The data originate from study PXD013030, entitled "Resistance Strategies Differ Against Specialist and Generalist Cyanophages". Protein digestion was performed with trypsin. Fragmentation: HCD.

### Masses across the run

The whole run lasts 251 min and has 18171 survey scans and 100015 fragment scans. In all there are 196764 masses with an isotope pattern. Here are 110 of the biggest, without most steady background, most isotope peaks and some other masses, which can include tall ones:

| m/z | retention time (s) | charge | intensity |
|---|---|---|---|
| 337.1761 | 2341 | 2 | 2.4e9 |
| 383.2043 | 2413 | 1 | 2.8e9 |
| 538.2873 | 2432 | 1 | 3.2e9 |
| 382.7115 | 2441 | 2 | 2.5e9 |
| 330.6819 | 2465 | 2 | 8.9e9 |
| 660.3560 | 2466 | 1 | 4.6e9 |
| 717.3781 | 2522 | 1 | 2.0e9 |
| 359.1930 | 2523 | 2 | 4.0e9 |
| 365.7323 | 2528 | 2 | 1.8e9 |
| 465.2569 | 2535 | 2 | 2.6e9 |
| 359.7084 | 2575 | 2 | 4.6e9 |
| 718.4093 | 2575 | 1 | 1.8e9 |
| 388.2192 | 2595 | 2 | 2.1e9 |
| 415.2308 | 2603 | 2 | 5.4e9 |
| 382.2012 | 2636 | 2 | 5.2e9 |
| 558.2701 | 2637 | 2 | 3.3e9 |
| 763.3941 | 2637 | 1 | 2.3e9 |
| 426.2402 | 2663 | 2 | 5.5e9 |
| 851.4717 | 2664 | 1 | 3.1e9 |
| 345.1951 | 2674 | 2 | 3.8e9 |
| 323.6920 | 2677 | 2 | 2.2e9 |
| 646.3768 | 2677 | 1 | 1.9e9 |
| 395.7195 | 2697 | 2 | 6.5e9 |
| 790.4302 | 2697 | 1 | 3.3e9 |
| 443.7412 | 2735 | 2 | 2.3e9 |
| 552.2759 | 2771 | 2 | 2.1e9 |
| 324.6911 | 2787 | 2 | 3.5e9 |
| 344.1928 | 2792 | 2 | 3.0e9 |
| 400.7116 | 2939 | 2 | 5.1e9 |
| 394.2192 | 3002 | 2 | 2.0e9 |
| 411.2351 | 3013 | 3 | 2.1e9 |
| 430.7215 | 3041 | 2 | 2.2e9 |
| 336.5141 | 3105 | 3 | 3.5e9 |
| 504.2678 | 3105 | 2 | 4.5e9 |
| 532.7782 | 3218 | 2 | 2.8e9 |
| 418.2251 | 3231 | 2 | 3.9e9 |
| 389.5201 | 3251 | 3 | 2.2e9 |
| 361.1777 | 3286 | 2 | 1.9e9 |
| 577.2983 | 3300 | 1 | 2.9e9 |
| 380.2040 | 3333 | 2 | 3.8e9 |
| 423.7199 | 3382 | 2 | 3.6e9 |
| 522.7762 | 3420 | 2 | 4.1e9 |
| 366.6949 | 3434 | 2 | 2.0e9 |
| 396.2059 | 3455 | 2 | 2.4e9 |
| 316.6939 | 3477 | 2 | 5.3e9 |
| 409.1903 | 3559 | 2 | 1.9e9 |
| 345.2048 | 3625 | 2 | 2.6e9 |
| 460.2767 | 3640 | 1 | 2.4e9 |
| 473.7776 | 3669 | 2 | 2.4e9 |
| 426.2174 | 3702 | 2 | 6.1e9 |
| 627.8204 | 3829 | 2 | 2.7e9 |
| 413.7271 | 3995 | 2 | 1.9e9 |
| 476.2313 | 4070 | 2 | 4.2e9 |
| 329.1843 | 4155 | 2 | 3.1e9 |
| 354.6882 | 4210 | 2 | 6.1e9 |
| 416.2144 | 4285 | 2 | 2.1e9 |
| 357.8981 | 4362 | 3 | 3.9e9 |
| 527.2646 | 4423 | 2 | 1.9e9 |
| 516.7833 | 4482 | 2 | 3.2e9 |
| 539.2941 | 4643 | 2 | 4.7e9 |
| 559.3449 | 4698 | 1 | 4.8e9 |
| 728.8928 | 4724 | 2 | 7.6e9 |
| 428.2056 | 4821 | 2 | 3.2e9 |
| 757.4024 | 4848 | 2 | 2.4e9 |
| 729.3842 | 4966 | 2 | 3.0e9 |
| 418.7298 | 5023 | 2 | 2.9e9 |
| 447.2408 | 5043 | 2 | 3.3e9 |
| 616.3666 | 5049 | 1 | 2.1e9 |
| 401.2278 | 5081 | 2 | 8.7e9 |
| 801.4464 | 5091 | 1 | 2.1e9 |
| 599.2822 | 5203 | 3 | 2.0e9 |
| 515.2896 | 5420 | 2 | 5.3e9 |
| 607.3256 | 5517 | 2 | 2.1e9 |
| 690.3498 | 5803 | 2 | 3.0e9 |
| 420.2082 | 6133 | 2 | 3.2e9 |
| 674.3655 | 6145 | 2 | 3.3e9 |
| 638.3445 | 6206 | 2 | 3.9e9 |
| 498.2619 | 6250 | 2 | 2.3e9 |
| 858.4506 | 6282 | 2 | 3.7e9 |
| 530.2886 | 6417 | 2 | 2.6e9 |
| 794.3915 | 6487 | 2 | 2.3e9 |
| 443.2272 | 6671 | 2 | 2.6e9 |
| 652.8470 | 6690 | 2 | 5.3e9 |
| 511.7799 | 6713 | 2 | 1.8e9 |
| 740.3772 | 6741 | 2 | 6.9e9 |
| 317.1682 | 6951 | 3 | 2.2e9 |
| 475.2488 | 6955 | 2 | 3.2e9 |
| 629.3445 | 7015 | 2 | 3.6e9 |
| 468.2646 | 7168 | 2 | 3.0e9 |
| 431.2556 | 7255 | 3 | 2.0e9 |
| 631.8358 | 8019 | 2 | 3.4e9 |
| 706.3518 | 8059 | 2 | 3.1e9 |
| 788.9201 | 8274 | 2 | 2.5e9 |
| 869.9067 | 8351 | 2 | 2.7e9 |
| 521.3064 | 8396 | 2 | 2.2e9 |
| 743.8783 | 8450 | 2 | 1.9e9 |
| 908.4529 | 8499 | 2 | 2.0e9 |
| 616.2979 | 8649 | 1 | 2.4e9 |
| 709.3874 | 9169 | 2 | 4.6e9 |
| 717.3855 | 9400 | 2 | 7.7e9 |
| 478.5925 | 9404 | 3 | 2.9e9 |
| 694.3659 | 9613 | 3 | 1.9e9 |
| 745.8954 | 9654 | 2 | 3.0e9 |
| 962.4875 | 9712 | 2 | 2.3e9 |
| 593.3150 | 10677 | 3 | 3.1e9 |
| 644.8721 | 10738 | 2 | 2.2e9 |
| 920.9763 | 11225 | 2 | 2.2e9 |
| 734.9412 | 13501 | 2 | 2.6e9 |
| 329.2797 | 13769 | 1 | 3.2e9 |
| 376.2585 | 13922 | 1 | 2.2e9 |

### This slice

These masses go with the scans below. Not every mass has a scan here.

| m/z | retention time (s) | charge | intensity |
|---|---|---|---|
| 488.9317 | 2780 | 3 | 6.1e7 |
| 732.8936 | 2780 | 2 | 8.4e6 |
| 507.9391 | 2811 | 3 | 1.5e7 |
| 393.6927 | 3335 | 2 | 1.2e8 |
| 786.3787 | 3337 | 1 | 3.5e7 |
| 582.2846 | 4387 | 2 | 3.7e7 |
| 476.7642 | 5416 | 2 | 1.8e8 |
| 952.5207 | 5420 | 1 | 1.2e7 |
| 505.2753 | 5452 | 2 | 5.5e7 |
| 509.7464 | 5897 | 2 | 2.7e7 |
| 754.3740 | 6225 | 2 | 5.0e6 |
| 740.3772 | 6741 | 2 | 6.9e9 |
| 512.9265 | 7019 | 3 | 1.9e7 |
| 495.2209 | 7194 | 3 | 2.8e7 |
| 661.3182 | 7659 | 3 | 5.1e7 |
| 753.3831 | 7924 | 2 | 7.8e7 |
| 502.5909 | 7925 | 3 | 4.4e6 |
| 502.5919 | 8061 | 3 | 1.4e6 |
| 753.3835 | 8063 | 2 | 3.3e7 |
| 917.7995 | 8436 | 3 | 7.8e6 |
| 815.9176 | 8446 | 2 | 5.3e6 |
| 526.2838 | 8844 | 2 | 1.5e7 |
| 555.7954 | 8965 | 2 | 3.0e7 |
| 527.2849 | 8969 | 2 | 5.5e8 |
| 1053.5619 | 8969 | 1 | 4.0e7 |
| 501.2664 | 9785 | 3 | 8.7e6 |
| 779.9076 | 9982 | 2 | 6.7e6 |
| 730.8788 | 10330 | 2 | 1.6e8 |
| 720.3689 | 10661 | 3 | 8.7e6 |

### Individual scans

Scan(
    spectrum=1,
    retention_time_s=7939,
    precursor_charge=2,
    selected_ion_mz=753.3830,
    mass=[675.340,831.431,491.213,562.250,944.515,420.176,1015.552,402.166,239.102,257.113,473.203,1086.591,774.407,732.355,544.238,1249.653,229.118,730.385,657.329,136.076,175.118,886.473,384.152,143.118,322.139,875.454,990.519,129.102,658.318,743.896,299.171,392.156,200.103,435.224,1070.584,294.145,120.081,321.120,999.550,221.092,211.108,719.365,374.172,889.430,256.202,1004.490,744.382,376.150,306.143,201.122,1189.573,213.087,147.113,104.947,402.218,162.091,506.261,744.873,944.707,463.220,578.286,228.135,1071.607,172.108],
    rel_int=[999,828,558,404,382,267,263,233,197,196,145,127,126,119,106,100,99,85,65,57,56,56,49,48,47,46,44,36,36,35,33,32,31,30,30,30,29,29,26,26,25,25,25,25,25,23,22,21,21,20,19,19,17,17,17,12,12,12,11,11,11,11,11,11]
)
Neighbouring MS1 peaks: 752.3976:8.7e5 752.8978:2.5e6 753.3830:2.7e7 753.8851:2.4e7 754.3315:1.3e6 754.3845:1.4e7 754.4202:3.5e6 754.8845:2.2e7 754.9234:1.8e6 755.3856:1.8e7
Ion assignments: imm Y 136.076; y1 175.118; a2 229.118; b2-H2O 239.102; b2 257.113; YAA internal 306.143; b3-H2O 402.166; b3 420.176; a4 463.220; b4-H2O 473.203; b4 491.213; b5-H2O 544.238; b5 562.250; y6 578.286; b6-H2O 657.329; y7-NH3 658.318; b6 675.340; b7 732.355; p-H2O^2 744.382; p-NH3^2 744.873; y8 774.407; b8 831.431; y10 944.515; y11 1015.552; y12 1086.591; y13 1249.653
Interpretation: (+26)-ETYAALGVPTGSASR
Conf.: fairly high, 90%

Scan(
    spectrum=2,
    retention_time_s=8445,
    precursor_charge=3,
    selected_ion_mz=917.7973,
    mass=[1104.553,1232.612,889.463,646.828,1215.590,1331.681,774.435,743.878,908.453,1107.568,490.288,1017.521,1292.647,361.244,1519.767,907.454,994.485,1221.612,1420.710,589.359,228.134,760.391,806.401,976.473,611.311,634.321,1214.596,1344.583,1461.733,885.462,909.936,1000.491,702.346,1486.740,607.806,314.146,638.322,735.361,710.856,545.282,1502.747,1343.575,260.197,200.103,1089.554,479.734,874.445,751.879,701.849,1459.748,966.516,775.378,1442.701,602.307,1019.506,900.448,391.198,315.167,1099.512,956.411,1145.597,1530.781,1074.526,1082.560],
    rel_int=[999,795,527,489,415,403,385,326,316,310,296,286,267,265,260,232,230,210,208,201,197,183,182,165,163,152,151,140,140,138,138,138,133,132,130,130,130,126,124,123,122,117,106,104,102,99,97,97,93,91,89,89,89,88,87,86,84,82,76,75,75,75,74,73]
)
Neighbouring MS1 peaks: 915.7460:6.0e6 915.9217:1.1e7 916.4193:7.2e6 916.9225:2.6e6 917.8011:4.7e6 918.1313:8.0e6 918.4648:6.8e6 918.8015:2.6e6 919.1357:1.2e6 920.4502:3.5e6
Ion assignments: AQ internal 200.103; LN internal 228.134; y2 260.197; NAQ internal 314.146; SLN internal 315.167; y3 361.244; y4 490.288; b10-H2O^2 545.282; y5 589.359; b11-H2O^2 602.307; y11-H2O^2 607.806; b11^2 611.311; b5 634.321; b12^2 646.828; b13-H2O^2 701.849; b13-NH3^2 702.346; b13^2 710.856; b6 735.361; b14-NH3^2 751.879; b14^2 760.391; y7 774.435; b7 806.401; y8 889.463; b8 907.454; b9-H2O 976.473; b9 994.485; y9-NH3 1000.491; y9 1017.521; b10-H2O 1089.554; y10 1104.553; b10 1107.568; y11-H2O 1214.596; y11-NH3 1215.590; b11 1221.612; y11 1232.612; b12 1292.647; y12 1331.681; b13 1420.710; y13-NH3 1442.701; y13 1459.748; b14-NH3 1502.747; b14 1519.767; y14 1530.781
Interpretation: KTFQETATSLNAQVQSQDGQVETLK
Conf.: high, 99%

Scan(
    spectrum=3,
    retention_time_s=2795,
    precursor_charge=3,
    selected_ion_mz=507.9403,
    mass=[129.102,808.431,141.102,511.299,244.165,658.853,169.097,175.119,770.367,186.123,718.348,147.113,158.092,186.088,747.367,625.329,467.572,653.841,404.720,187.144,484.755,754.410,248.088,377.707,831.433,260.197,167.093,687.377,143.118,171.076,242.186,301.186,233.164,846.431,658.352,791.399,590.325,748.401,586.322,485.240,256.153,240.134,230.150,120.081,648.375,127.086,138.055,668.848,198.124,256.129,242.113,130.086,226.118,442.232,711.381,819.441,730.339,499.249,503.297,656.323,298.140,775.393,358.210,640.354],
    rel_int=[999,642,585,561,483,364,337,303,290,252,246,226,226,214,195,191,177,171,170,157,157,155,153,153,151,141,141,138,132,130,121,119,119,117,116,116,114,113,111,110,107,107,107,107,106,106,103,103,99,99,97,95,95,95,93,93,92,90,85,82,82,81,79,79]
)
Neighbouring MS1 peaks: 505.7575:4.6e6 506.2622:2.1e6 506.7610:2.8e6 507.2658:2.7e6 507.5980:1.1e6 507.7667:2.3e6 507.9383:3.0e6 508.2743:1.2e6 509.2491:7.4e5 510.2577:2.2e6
Ion assignments: no ion series assigned
Interpretation: none found

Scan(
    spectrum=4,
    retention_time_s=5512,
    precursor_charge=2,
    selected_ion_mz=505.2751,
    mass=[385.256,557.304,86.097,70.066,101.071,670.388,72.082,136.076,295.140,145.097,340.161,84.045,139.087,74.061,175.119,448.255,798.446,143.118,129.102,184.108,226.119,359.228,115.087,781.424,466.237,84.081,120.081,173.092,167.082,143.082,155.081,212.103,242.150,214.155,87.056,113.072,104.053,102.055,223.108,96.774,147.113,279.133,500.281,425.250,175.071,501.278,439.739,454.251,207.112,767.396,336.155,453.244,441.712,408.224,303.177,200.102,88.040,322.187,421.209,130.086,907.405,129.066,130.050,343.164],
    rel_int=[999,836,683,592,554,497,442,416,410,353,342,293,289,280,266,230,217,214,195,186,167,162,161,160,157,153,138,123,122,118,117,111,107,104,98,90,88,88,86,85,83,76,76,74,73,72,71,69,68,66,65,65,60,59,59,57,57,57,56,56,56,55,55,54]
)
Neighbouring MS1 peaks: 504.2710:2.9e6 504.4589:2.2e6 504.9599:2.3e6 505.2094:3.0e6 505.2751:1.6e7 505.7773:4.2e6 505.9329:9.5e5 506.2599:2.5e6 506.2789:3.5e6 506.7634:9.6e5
Ion assignments: imm P 70.066; imm Q-NH3 84.045; imm L/I 86.097; a1 87.056; imm D 88.040; imm Q 101.071; y1 175.119; a2 184.108; b2 212.103; QI-CO internal 214.155; PQ internal 226.119; QI internal 242.150; b3 340.161; y3 385.256; a4 425.250; y8-NH3^2 439.739; y8^2 448.255; b4 453.244; y4 500.281; y5 557.304; y6 670.388; y7-NH3 781.424; y7 798.446
Interpretation: (cam)-GPQIGDPIR
Conf.: fairly high, 85%

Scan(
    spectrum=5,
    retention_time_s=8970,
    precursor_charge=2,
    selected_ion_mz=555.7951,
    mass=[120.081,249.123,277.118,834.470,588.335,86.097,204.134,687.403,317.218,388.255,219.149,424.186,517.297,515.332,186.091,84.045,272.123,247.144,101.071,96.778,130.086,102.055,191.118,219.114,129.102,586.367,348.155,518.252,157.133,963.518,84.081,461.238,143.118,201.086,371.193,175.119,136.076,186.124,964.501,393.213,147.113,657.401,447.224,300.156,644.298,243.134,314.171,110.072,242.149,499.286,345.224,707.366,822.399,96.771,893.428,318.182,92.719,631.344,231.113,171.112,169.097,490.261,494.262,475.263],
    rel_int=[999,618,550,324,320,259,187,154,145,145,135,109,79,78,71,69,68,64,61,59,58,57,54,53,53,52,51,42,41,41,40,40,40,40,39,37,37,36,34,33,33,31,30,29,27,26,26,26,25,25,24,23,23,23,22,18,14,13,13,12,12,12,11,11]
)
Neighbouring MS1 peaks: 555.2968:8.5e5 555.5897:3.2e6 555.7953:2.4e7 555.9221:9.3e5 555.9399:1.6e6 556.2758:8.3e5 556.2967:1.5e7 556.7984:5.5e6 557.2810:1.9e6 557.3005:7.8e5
Ion assignments: no ion series assigned
Interpretation: unassigned

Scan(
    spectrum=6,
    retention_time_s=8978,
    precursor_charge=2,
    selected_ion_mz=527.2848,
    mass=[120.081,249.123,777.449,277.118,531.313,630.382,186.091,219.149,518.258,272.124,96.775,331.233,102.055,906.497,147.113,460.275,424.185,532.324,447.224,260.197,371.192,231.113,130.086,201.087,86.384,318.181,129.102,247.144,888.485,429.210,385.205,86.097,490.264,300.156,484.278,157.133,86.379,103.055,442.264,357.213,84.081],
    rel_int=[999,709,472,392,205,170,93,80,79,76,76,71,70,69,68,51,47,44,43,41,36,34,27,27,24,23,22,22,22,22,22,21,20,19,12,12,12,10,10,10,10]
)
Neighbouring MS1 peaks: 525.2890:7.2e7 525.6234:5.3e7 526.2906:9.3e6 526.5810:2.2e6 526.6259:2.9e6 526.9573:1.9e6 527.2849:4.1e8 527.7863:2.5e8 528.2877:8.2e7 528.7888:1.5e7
Ion assignments: imm K-NH3 84.081; imm L/I 86.097; imm E 102.055; imm F 120.081; y1-H2O 129.102; y1-NH3 130.086; y1 147.113; AE internal 201.087; FV-CO internal 219.149; FV internal 247.144; a2 249.123; y2 260.197; AEA internal 272.124; b2 277.118; VAE internal 300.156; FVA internal 318.181; y3 331.233; VAEA internal 371.192; AEAI internal 385.205; b3 424.185; y4-H2O 442.264; EFVA internal 447.224; y4 460.275; y5 531.313; y6 630.382; y7 777.449; y8-H2O 888.485; y8 906.497
Interpretation: FEFVAEAIK
Conf.: high, 99%

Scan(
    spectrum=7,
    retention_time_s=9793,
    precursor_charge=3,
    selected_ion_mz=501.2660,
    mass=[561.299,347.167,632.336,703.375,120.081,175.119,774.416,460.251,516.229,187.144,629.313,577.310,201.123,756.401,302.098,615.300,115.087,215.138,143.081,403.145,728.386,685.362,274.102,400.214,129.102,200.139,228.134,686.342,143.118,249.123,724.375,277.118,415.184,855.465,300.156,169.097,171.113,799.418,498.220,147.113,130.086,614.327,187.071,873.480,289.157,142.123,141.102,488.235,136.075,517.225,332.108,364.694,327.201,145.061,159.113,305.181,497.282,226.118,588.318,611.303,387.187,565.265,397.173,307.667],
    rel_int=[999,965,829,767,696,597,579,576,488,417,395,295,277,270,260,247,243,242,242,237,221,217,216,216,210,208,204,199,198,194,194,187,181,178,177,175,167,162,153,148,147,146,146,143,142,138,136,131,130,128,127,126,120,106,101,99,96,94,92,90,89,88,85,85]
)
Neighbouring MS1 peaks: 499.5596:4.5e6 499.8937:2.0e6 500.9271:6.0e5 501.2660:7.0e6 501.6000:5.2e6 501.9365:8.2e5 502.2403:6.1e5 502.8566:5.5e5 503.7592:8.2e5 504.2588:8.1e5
Ion assignments: AA-CO internal 115.087; AA internal 143.081; VA-CO internal 143.118; VA internal 171.113; y1 175.119; DA internal 187.071; a2 187.144; b2 215.138; DAL internal 300.156; DDA internal 302.098; y6-H2O^2 307.667; TDD internal 332.108; y3 347.167; TLGD internal 387.187; TDDA internal 403.145; DDAL internal 415.184; y4 460.251; a5 488.235; b5-H2O 498.220; b5 516.229; y5 561.299; b6-H2O 611.303; y6-H2O 614.327; b6 629.313; y6 632.336; y7-H2O 685.362; y7-NH3 686.342; y7 703.375; b7 728.386; y8-H2O 756.401; y8 774.416; b8 799.418; y9-H2O 855.465; y9 873.480
Interpretation: ITDDALVAAATLGDR
Conf.: high, 99%

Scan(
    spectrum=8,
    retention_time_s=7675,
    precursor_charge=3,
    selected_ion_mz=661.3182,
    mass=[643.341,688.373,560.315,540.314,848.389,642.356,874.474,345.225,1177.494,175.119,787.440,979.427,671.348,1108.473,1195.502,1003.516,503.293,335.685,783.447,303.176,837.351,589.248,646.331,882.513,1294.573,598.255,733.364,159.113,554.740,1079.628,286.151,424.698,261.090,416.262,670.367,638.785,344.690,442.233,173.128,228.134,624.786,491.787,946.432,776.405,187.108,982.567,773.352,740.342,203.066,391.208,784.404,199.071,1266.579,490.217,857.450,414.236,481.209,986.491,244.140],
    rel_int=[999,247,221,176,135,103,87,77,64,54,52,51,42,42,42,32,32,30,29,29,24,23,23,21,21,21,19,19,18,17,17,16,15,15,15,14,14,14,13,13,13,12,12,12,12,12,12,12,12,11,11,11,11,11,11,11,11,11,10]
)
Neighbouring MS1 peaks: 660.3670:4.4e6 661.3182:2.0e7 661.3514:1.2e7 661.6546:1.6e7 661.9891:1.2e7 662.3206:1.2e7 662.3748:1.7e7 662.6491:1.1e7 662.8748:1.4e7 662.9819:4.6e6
Ion assignments: SV-CO internal 159.113; y1 175.119; SV internal 187.108; SD internal 203.066; VQ internal 228.134; b2 244.140; ME internal 261.090; y2-NH3 286.151; y2 303.176; y6-H2O^2 335.685; y6^2 344.690; b3 391.208; y3 416.262; b8^2 424.698; b9-H2O^2 481.209; b9^2 490.217; y4 503.293; b10^2 554.740; y5 560.315; b11-H2O^2 589.248; b11^2 598.255; b12-H2O^2 638.785; b6 646.331; y6-H2O 670.367; y6-NH3 671.348; y6 688.373; b7 733.364; y7 787.440; b8 848.389; y8-NH3 857.450; y8 874.474; b9 979.427; y9-NH3 986.491; y9 1003.516; b10 1108.473; b11-H2O 1177.494; b11 1195.502; a12 1266.579; b12 1294.573
Interpretation: SRFPSASDMESVQGSIQR
Conf.: high, 99%

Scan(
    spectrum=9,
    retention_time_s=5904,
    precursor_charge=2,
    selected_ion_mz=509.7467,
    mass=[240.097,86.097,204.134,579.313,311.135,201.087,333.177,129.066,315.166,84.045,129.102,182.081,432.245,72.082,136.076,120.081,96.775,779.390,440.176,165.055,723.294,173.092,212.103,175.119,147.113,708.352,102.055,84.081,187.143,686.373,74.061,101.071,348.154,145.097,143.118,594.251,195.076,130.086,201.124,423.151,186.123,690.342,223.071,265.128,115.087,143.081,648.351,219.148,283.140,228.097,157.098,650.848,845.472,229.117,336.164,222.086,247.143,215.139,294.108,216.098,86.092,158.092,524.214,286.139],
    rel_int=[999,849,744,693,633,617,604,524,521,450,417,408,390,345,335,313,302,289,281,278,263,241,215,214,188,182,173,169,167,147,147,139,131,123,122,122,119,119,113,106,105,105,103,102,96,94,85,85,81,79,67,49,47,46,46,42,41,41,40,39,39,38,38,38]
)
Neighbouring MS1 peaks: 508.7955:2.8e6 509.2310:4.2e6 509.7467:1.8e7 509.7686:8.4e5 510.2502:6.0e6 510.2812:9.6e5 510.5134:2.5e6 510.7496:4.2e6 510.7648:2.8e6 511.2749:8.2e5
Ion assignments: imm V 72.082; a1 84.045; imm K-NH3 84.081; imm Q 101.071; imm E 102.055; imm F 120.081; y1-H2O 129.102; y1-NH3 130.086; y1 147.113; AE-CO internal 173.092; y2-H2O 186.123; AE internal 201.087; VE-CO internal 201.124; y2 204.134; a2 212.103; FV-CO internal 219.148; b2-H2O 222.086; b2-NH3 223.071; VE internal 229.117; b2 240.097; FV internal 247.143; a3 283.140; VEG internal 286.139; b3-NH3 294.108; b3 311.135; y3-H2O 315.166; y3 333.177; AEF internal 348.154; b4-NH3 423.151; y4 432.245; b4 440.176; y5 579.313; y6-H2O 690.342; y6 708.352; y7 779.390
Interpretation: (pyro)-QQAEFVEGK
Conf.: high, 99%

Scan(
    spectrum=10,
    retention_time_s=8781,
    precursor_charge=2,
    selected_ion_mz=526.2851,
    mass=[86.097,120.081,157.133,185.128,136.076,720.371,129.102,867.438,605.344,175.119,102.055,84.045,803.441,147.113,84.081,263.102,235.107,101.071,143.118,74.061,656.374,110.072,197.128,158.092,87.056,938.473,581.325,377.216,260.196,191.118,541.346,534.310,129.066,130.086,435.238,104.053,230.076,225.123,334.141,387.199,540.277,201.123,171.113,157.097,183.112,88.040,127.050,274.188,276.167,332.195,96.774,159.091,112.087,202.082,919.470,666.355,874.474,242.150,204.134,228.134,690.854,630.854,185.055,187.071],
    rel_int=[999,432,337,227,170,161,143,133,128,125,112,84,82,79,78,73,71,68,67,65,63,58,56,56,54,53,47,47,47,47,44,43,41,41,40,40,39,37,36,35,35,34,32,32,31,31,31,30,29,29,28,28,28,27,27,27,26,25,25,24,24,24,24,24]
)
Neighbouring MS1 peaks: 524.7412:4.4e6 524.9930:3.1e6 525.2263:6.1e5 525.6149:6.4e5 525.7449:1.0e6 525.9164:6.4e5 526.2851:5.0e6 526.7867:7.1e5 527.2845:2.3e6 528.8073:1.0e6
Ion assignments: imm L/I 86.097; imm D 88.040; imm M 104.053; imm R-NH3 112.087; imm F 120.081; AV-CO internal 143.118; a2 157.133; y1-NH3 158.092; AV internal 171.113; y1 175.119; b2 185.128; DA internal 187.071; FD-CO internal 235.107; FD internal 263.102; b3 332.195; AFD internal 334.141; y3 435.238; y4 534.310; y5-CH4SO 541.346; y5 605.344; y6-CH4SO 656.374; y6 720.371; y7-CH4SO 803.441; y7 867.438; y8-CH4SO 874.474; y8 938.473
Interpretation: LAFDAVM(ox)LR
Conf.: high, 99%

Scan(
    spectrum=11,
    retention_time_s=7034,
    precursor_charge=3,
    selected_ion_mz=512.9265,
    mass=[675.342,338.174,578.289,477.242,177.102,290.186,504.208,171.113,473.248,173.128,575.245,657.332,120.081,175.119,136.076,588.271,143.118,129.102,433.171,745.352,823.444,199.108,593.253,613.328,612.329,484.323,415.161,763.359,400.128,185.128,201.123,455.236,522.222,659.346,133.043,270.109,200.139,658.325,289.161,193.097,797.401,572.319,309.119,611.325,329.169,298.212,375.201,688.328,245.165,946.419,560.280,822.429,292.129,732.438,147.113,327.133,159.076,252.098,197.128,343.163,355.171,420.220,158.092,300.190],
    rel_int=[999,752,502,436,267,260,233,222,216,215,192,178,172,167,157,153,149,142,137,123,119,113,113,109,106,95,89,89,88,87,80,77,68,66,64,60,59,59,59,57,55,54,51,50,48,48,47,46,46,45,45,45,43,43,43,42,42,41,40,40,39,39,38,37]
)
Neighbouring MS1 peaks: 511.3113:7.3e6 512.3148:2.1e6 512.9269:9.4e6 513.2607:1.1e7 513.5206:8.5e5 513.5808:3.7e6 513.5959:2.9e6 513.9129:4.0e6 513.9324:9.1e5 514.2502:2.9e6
Compared with scan 1, the neutral mass is about 31.01 Da heavier. Recurring here: scan 1's y1 and y6. Shifted by that mass: scan 1's b4 to 522.222, b5 to 593.253, b7 to 763.359.
Ion assignments: imm Y 136.076; LG-CO internal 143.118; y1-NH3 158.092; a1 159.076; LG internal 171.113; y1 175.119; AL internal 185.128; VP internal 197.128; PT internal 199.108; b2-H2O 270.109; y7-H2O^2 329.169; y7^2 338.174; PTGS internal 343.163; y4 420.220; b3-H2O 433.171; y5 477.242; b4-H2O 504.208; b4 522.222; y6-H2O 560.280; b5-H2O 575.245; y6 578.289; b5 593.253; y7-H2O 657.332; y7 675.342; b6-H2O 688.328; b7-H2O 745.352; b7 763.359
Interpretation: (cam)-ETYAALGVPTGSASR
Conf.: low, 55%
Could also be: E(cam)TYAALGVPTGSASR [very low, 15%]

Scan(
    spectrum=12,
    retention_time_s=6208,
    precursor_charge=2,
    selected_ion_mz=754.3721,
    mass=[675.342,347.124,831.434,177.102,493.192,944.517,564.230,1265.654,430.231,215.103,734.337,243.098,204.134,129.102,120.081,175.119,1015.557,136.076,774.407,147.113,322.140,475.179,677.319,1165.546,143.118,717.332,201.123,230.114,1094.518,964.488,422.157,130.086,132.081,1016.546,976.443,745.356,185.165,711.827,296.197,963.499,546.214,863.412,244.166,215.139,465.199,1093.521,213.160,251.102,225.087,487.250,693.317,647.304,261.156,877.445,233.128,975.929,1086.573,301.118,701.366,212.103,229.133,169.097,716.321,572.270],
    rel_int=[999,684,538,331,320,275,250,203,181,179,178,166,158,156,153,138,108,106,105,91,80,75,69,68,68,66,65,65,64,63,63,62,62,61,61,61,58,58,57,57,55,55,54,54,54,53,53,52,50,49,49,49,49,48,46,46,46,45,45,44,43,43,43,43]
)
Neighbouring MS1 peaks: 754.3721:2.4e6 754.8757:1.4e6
Relative to scan 1, this peptide measures about 1.98 Da heavier. Shared peaks include that scan's y1, y8, y10 and y11. Moved by the same mass: scan 1's b3 to 422.157, b4 to 493.192, b5 to 564.230, b6 to 677.319, b7 to 734.337.
Ion assignments: imm Y 136.076; y1 175.119; b3 422.157; a4 465.199; b4-H2O 475.179; b4 493.192; b5-H2O 546.214; b5 564.230; y7 675.342; b6 677.319; b7-H2O 716.321; b7 734.337; y8 774.407; y9 831.434; y10 944.517; y11 1015.557
Interpretation: ET(fo)YAALGVPTGSASR
Conf.: low, 60%
Could also be: (fo)-ETYAALGVPTGSASR [very low, 30%]

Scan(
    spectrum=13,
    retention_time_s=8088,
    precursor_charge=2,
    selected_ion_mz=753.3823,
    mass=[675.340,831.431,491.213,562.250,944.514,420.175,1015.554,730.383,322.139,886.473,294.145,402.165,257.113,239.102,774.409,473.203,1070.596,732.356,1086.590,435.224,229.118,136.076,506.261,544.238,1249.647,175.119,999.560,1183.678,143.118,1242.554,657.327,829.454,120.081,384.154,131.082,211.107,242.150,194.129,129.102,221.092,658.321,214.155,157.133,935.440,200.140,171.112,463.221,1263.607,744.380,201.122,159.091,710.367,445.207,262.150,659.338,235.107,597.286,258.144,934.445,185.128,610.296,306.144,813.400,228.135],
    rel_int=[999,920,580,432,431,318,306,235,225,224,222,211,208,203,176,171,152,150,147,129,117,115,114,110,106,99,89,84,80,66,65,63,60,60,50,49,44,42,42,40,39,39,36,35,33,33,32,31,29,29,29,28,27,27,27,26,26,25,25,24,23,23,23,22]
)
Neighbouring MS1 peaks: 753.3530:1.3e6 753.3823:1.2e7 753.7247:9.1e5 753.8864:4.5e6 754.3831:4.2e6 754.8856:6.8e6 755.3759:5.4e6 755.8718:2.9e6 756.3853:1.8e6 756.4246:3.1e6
The same precursor as scan 1, but 2 min later. Shared peaks include that scan's b7, b8, y1, y8, y10, y11, y12 and y13.
Ion assignments: imm Y 136.076; LG-CO internal 143.118; AL-CO internal 157.133; LG internal 171.112; y1 175.119; AL internal 185.128; a2 229.118; YA internal 235.107; b2-H2O 239.102; ALG internal 242.150; b2 257.113; y2 262.150; YAA internal 306.144; b3-H2O 402.165; b3 420.175; a4 463.221; b4-H2O 473.203; b4 491.213; b5-H2O 544.238; b5 562.250; b6-H2O 657.327; y7-NH3 658.321; b6 675.340; b7 732.356; p-H2O^2 744.380; y8 774.409; b8 831.431; y10 944.514; y11 1015.554; y12 1086.590; y13 1249.647
Interpretation: (+26)-ETYAALGVPTGSASR
Conf.: fairly high, 90%

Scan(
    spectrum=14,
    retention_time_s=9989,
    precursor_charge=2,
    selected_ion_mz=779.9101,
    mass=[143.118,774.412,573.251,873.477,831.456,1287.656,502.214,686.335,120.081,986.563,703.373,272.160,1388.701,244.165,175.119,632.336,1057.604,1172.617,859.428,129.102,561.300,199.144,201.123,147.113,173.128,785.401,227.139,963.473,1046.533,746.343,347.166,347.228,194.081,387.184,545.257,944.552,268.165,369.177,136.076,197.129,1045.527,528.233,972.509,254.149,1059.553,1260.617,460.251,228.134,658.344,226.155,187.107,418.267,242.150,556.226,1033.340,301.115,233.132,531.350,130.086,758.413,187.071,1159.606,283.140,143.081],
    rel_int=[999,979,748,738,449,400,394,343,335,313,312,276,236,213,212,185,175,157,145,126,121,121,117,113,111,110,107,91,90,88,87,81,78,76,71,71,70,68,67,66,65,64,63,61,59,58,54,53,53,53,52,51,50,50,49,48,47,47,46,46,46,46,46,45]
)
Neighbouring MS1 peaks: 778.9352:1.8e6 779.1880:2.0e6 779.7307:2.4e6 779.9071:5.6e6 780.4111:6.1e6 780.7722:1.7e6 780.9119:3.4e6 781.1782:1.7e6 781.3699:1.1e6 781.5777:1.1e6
Against scan 7, this peptide measures about 57.03 Da heavier. The peaks in common include scan 7's y1, y3, y4, y5, y6, y7, y8 and y9. Moved by the same mass: that scan's b2 to 272.160, b5 to 573.251, b6 to 686.335, b7 to 785.401.
Ion assignments: AA internal 143.081; a1 143.118; y1 175.119; DA internal 187.071; VAA internal 242.150; a2 244.165; b2-H2O 254.149; b2 272.160; y3 347.166; b3-H2O 369.177; b3 387.184; y4 460.251; b4 502.214; a5 545.257; y5 561.300; b5 573.251; y6 632.336; a6 658.344; b6 686.335; y7 703.373; y8 774.412; b7 785.401; y9 873.477; y10 986.563; y11 1057.604; y12 1172.617; y13 1287.656; y14 1388.701
Interpretation: (cam)-ITDDALVAAATLGDR
Conf.: fairly high, 85%

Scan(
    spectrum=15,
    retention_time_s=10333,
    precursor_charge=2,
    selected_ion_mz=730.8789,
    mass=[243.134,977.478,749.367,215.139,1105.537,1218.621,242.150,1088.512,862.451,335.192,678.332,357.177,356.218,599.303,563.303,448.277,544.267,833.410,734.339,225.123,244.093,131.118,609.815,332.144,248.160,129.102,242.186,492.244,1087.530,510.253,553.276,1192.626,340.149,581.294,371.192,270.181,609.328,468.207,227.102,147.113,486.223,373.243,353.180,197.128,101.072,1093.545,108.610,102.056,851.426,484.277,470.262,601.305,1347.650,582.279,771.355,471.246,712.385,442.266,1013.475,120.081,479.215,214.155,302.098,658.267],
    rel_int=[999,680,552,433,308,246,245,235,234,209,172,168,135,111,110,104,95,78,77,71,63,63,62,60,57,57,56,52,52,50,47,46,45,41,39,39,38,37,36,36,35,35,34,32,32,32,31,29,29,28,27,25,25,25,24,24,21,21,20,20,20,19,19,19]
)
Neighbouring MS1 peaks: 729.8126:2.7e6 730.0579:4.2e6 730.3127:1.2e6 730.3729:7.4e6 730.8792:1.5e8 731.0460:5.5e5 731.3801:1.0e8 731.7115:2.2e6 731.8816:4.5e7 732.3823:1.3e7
Ion assignments: imm Q 101.072; imm E 102.056; y1-H2O 129.102; y1 147.113; IQ-CO internal 214.155; a2 215.139; b2-H2O 225.123; IQ internal 242.150; b2 243.134; QD internal 244.093; y2 248.160; ADD internal 302.098; y3 335.192; EIQ-H2O internal 353.180; b3 356.218; IQD internal 357.177; EIQ internal 371.192; y4 448.277; IQDI internal 470.262; b4 484.277; EIQD internal 486.223; y10-H2O^2 544.267; y10^2 553.276; y5 563.303; b5-H2O 581.294; b5-NH3 582.279; b5 599.303; y11-NH3^2 601.305; y11^2 609.815; y6 678.332; b6 712.385; y7 749.367; y8 862.451; y9 977.478; b9 1013.475; y10-H2O 1087.530; y10-NH3 1088.512; y10 1105.537; y11 1218.621
Interpretation: LEIQDIADDISTK
Conf.: high, 99%

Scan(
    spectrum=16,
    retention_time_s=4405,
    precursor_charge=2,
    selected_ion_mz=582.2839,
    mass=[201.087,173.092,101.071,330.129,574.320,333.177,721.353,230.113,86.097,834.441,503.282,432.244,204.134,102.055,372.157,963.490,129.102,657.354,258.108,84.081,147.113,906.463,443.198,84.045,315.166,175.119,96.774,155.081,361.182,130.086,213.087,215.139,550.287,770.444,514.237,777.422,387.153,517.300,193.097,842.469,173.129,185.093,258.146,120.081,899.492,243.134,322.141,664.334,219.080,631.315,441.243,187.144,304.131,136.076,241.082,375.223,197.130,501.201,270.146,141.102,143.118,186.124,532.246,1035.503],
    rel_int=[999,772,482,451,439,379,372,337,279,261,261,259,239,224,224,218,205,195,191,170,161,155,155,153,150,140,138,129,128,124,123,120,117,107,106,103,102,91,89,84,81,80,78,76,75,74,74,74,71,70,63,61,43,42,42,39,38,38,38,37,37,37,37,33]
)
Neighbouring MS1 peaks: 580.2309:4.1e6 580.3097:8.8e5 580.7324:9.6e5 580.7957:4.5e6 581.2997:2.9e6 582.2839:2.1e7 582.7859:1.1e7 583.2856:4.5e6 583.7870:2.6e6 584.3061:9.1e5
Ion assignments: imm E-H2O 84.045; imm K-NH3 84.081; imm L/I 86.097; imm E 102.055; y1-H2O 129.102; y1-NH3 130.086; y1 147.113; a2 173.092; b2 201.087; EL-CO internal 215.139; M(ox)A internal 219.080; EL internal 243.134; y2-H2O 315.166; b3 330.129; y2 333.177; y6^2 361.182; y3 432.244; y4 503.282; p-CH4SO^2 550.287; y5 574.320; y6-CH4SO 657.354; y6 721.353; y7-CH4SO 770.444; y7 834.441; y8 963.490
Interpretation: AEELM(ox)AAVE(cam)K
Conf.: medium, 75%

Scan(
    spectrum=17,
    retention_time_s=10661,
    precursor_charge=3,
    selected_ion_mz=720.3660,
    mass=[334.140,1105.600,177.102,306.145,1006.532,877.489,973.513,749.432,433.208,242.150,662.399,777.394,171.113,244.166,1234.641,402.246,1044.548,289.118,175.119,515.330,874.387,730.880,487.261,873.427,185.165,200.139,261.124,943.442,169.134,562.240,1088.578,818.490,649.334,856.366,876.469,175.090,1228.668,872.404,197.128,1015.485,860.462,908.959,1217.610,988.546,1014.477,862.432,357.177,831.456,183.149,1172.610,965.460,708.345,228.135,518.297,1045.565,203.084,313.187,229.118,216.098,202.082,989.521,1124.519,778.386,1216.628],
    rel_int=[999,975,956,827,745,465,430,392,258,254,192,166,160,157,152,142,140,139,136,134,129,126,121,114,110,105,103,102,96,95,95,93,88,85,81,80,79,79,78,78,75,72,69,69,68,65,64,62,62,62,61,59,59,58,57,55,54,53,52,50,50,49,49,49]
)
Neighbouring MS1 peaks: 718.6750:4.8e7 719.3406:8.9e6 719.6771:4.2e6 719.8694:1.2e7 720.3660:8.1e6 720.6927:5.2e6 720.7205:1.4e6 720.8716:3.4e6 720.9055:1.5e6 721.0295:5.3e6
Ion assignments: y1 175.119; b3 216.098; y8^2 487.261; y4 518.297; y5 649.334; y6 777.394; b9-H2O 856.366; b9 874.387; y7 876.469; y8 973.513; y9 1044.548; y10 1172.610
Interpretation: SAGAEELDTLQAPVQMTLER
Conf.: fairly high, 90%

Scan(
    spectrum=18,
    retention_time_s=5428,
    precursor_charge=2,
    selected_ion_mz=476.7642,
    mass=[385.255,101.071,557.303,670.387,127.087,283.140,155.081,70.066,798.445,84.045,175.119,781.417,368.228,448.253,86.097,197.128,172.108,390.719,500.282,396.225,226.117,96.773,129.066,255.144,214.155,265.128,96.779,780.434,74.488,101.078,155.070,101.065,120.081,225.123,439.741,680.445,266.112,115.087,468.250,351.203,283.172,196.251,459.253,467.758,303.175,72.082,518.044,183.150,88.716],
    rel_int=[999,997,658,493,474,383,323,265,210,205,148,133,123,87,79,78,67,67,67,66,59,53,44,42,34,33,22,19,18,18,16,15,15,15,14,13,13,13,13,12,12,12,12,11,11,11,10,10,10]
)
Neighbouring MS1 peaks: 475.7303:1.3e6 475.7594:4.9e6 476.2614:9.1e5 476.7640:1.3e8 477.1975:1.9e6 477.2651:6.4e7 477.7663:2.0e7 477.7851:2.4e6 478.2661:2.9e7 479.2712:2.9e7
Relative to scan 4, this peptide measures about 57.02 Da lighter. Recurring here: scan 4's y1, y3, y4, y5, y6, y7 and y8^2. Moved by the same mass: that scan's b2 to 155.081, b3 to 283.140, b4 to 396.225.
Ion assignments: imm P 70.066; imm Q-NH3 84.045; imm L/I 86.097; imm Q 101.071; a2 127.087; b2 155.081; y1 175.119; PQ internal 226.117; a3 255.144; b3-H2O 265.128; b3-NH3 266.112; b3 283.140; y3-NH3 368.228; y3 385.255; y7-H2O^2 390.719; b4 396.225; y8-NH3^2 439.741; y8^2 448.253; p-H2O^2 467.758; p-NH3^2 468.250; y4 500.282; y5 557.303; y6 670.387; y7-H2O 780.434; y7-NH3 781.417; y7 798.445
Interpretation: GPQIGDPIR
Conf.: high, 99%

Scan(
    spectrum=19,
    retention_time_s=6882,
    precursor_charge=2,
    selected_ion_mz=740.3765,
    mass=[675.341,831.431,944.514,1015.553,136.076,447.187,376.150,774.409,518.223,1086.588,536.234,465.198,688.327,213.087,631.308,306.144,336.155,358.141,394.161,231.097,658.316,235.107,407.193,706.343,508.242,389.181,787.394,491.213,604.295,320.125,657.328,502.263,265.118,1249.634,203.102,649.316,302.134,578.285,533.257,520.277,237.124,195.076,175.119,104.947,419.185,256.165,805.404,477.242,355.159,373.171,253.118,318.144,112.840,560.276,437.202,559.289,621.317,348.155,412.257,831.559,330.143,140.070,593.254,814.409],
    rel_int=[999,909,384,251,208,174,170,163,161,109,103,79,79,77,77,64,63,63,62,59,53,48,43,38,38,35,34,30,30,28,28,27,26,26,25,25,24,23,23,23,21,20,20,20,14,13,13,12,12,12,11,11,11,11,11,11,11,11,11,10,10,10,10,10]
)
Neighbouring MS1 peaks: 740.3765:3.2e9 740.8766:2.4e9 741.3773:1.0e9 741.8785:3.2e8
Compared with scan 13, the neutral mass is about 26.01 Da lighter. Shared peaks include that scan's y1, y8, y10, y11 and y12. Moved by the same mass: scan 13's b2 to 231.097, b3 to 394.161, b4 to 465.198, b5 to 536.234, b6 to 649.316.
Ion assignments: imm Y 136.076; y1 175.119; a2 203.102; b2-H2O 213.087; b2 231.097; YA internal 235.107; TY-CO internal 237.124; AAL internal 256.165; TY internal 265.118; YAA internal 306.144; TYA-H2O internal 318.144; TYA internal 336.155; b3-H2O 376.150; b3 394.161; TYAA internal 407.193; a4 437.202; b4-H2O 447.187; b4 465.198; y5 477.242; a5 508.242; b5-H2O 518.223; b5 536.234; y6-H2O 560.276; y6 578.285; b6-H2O 631.308; b6 649.316; y7-H2O 657.328; y7-NH3 658.316; y7 675.341; b7-H2O 688.327; b7 706.343; y8 774.409; b8-H2O 787.394; b8 805.404; y9-NH3 814.409; y9 831.431; y10 944.514; y11 1015.553; y12 1086.588
Interpretation: ETYAALGVPTGSASR
Conf.: high, 99%

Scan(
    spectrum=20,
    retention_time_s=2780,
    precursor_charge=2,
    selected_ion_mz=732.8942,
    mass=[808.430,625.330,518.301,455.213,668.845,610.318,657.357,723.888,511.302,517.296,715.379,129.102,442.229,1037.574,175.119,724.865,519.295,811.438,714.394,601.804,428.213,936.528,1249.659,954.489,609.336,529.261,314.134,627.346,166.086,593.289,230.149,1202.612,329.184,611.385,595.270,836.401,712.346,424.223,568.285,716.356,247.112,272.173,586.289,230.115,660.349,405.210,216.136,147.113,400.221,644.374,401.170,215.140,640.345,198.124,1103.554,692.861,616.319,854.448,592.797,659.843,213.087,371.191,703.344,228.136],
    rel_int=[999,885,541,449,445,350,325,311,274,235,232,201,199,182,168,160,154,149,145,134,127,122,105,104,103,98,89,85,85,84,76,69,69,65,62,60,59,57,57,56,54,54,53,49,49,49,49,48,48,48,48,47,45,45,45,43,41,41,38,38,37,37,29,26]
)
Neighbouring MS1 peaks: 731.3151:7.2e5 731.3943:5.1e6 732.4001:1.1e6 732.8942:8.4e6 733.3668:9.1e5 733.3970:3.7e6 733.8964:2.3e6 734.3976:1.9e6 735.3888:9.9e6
Ion assignments: y1 175.119; b2-H2O 198.124; PD internal 213.087; b2 216.136; TK internal 230.149; y2 272.173; PDT internal 314.134; a4 400.221; SPDT internal 401.170; b4 428.213; PDTK internal 442.229; y5 511.302; y10^2 519.295; b5 529.261; y11-NH3^2 568.285; PDTKPA internal 610.318; y12-H2O^2 616.319; y12^2 625.330; y6 640.345; b6 657.357; y13-H2O^2 659.843; y13-H2O^2+i 660.349; y13^2 668.845; p-H2O^2 723.888; y8 808.430; y9 936.528; b9 954.489; y10 1037.574; y12 1249.659
Interpretation: KSPDTKPAEPAAPR
Conf.: high, 99%

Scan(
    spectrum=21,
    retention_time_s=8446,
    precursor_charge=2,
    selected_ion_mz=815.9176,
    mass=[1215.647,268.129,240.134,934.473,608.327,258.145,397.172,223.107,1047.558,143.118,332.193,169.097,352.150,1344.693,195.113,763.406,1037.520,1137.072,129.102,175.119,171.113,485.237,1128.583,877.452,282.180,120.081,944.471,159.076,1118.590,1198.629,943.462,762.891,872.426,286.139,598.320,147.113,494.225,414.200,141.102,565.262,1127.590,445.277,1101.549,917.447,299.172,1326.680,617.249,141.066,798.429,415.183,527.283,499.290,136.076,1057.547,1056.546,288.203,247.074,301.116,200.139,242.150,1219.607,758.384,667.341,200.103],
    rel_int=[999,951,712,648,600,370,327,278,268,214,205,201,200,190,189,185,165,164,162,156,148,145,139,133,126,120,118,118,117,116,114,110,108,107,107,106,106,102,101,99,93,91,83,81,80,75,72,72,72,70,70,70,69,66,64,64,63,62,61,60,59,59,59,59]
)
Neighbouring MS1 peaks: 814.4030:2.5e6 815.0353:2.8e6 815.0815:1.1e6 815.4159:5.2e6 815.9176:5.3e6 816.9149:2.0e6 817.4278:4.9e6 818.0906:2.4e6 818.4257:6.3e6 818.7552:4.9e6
Ion assignments: no ion series assigned
Interpretation: unidentified

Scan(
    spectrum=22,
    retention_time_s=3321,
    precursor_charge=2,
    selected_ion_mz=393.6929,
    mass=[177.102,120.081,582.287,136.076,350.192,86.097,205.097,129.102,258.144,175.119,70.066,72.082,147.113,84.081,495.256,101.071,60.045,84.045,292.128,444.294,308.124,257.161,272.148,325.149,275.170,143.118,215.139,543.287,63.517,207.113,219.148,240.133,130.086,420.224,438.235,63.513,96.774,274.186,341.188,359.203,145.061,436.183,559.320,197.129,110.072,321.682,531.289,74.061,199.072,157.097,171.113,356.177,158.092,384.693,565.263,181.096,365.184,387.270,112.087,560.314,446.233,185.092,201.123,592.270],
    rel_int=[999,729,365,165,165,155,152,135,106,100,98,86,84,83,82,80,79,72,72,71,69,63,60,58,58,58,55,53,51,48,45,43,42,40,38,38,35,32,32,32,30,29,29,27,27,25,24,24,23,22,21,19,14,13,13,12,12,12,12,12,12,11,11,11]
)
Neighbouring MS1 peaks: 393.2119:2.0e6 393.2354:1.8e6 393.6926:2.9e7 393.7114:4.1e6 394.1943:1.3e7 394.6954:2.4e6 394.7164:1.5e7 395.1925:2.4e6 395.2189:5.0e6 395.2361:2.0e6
Ion assignments: imm S 60.045; imm Q-NH3 84.045; imm K-NH3 84.081; imm Q 101.071; imm F 120.081; y1-H2O 129.102; y1-NH3 130.086; imm Y 136.076; SG internal 145.061; y1 147.113; a2 177.102; b2 205.097; y2-H2O 257.161; y2-NH3 258.144; y2 275.170; b3 292.128; SGY internal 308.124; y6-H2O^2 356.177; y6^2 365.184; y3-H2O 420.224; SGYQ internal 436.183; y3 438.235; y4 495.256; y5-NH3 565.263; y5 582.287
Interpretation: GFSGYQK
Conf.: high, 99%

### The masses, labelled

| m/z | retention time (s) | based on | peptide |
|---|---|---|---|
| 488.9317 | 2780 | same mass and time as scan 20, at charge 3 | KSPDTKPAEPAAPR |
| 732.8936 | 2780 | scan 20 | KSPDTKPAEPAAPR |
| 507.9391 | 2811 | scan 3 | unknown |
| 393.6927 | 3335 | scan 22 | GFSGYQK |
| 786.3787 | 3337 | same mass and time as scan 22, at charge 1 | GFSGYQK |
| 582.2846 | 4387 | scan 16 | AEELM(ox)AAVE(cam)K (uncertain) |
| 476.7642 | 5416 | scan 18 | GPQIGDPIR |
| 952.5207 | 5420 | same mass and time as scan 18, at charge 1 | GPQIGDPIR |
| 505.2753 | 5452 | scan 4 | (cam)-GPQIGDPIR |
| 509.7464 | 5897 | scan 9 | (pyro)-QQAEFVEGK |
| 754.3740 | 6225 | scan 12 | ET(fo)YAALGVPTGSASR (site uncertain) |
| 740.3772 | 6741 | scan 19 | ETYAALGVPTGSASR |
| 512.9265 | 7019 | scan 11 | (cam)-ETYAALGVPTGSASR (uncertain) |
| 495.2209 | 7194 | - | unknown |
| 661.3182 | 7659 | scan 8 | SRFPSASDMESVQGSIQR |
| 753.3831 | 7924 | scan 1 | (+26)-ETYAALGVPTGSASR |
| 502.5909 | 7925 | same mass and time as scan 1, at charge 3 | (+26)-ETYAALGVPTGSASR |
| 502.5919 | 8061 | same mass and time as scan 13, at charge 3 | (+26)-ETYAALGVPTGSASR |
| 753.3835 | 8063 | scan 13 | (+26)-ETYAALGVPTGSASR |
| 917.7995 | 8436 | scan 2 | KTFQETATSLNAQVQSQDGQVETLK |
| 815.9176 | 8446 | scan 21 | unknown |
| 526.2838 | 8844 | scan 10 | LAFDAVM(ox)LR |
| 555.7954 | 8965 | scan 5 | unknown |
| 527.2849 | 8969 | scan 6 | FEFVAEAIK |
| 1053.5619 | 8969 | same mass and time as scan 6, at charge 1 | FEFVAEAIK |
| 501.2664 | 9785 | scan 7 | ITDDALVAAATLGDR |
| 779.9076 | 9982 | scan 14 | (cam)-ITDDALVAAATLGDR |
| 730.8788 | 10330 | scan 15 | LEIQDIADDISTK |
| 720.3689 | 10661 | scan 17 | SAGAEELDTLQAPVQMTLER |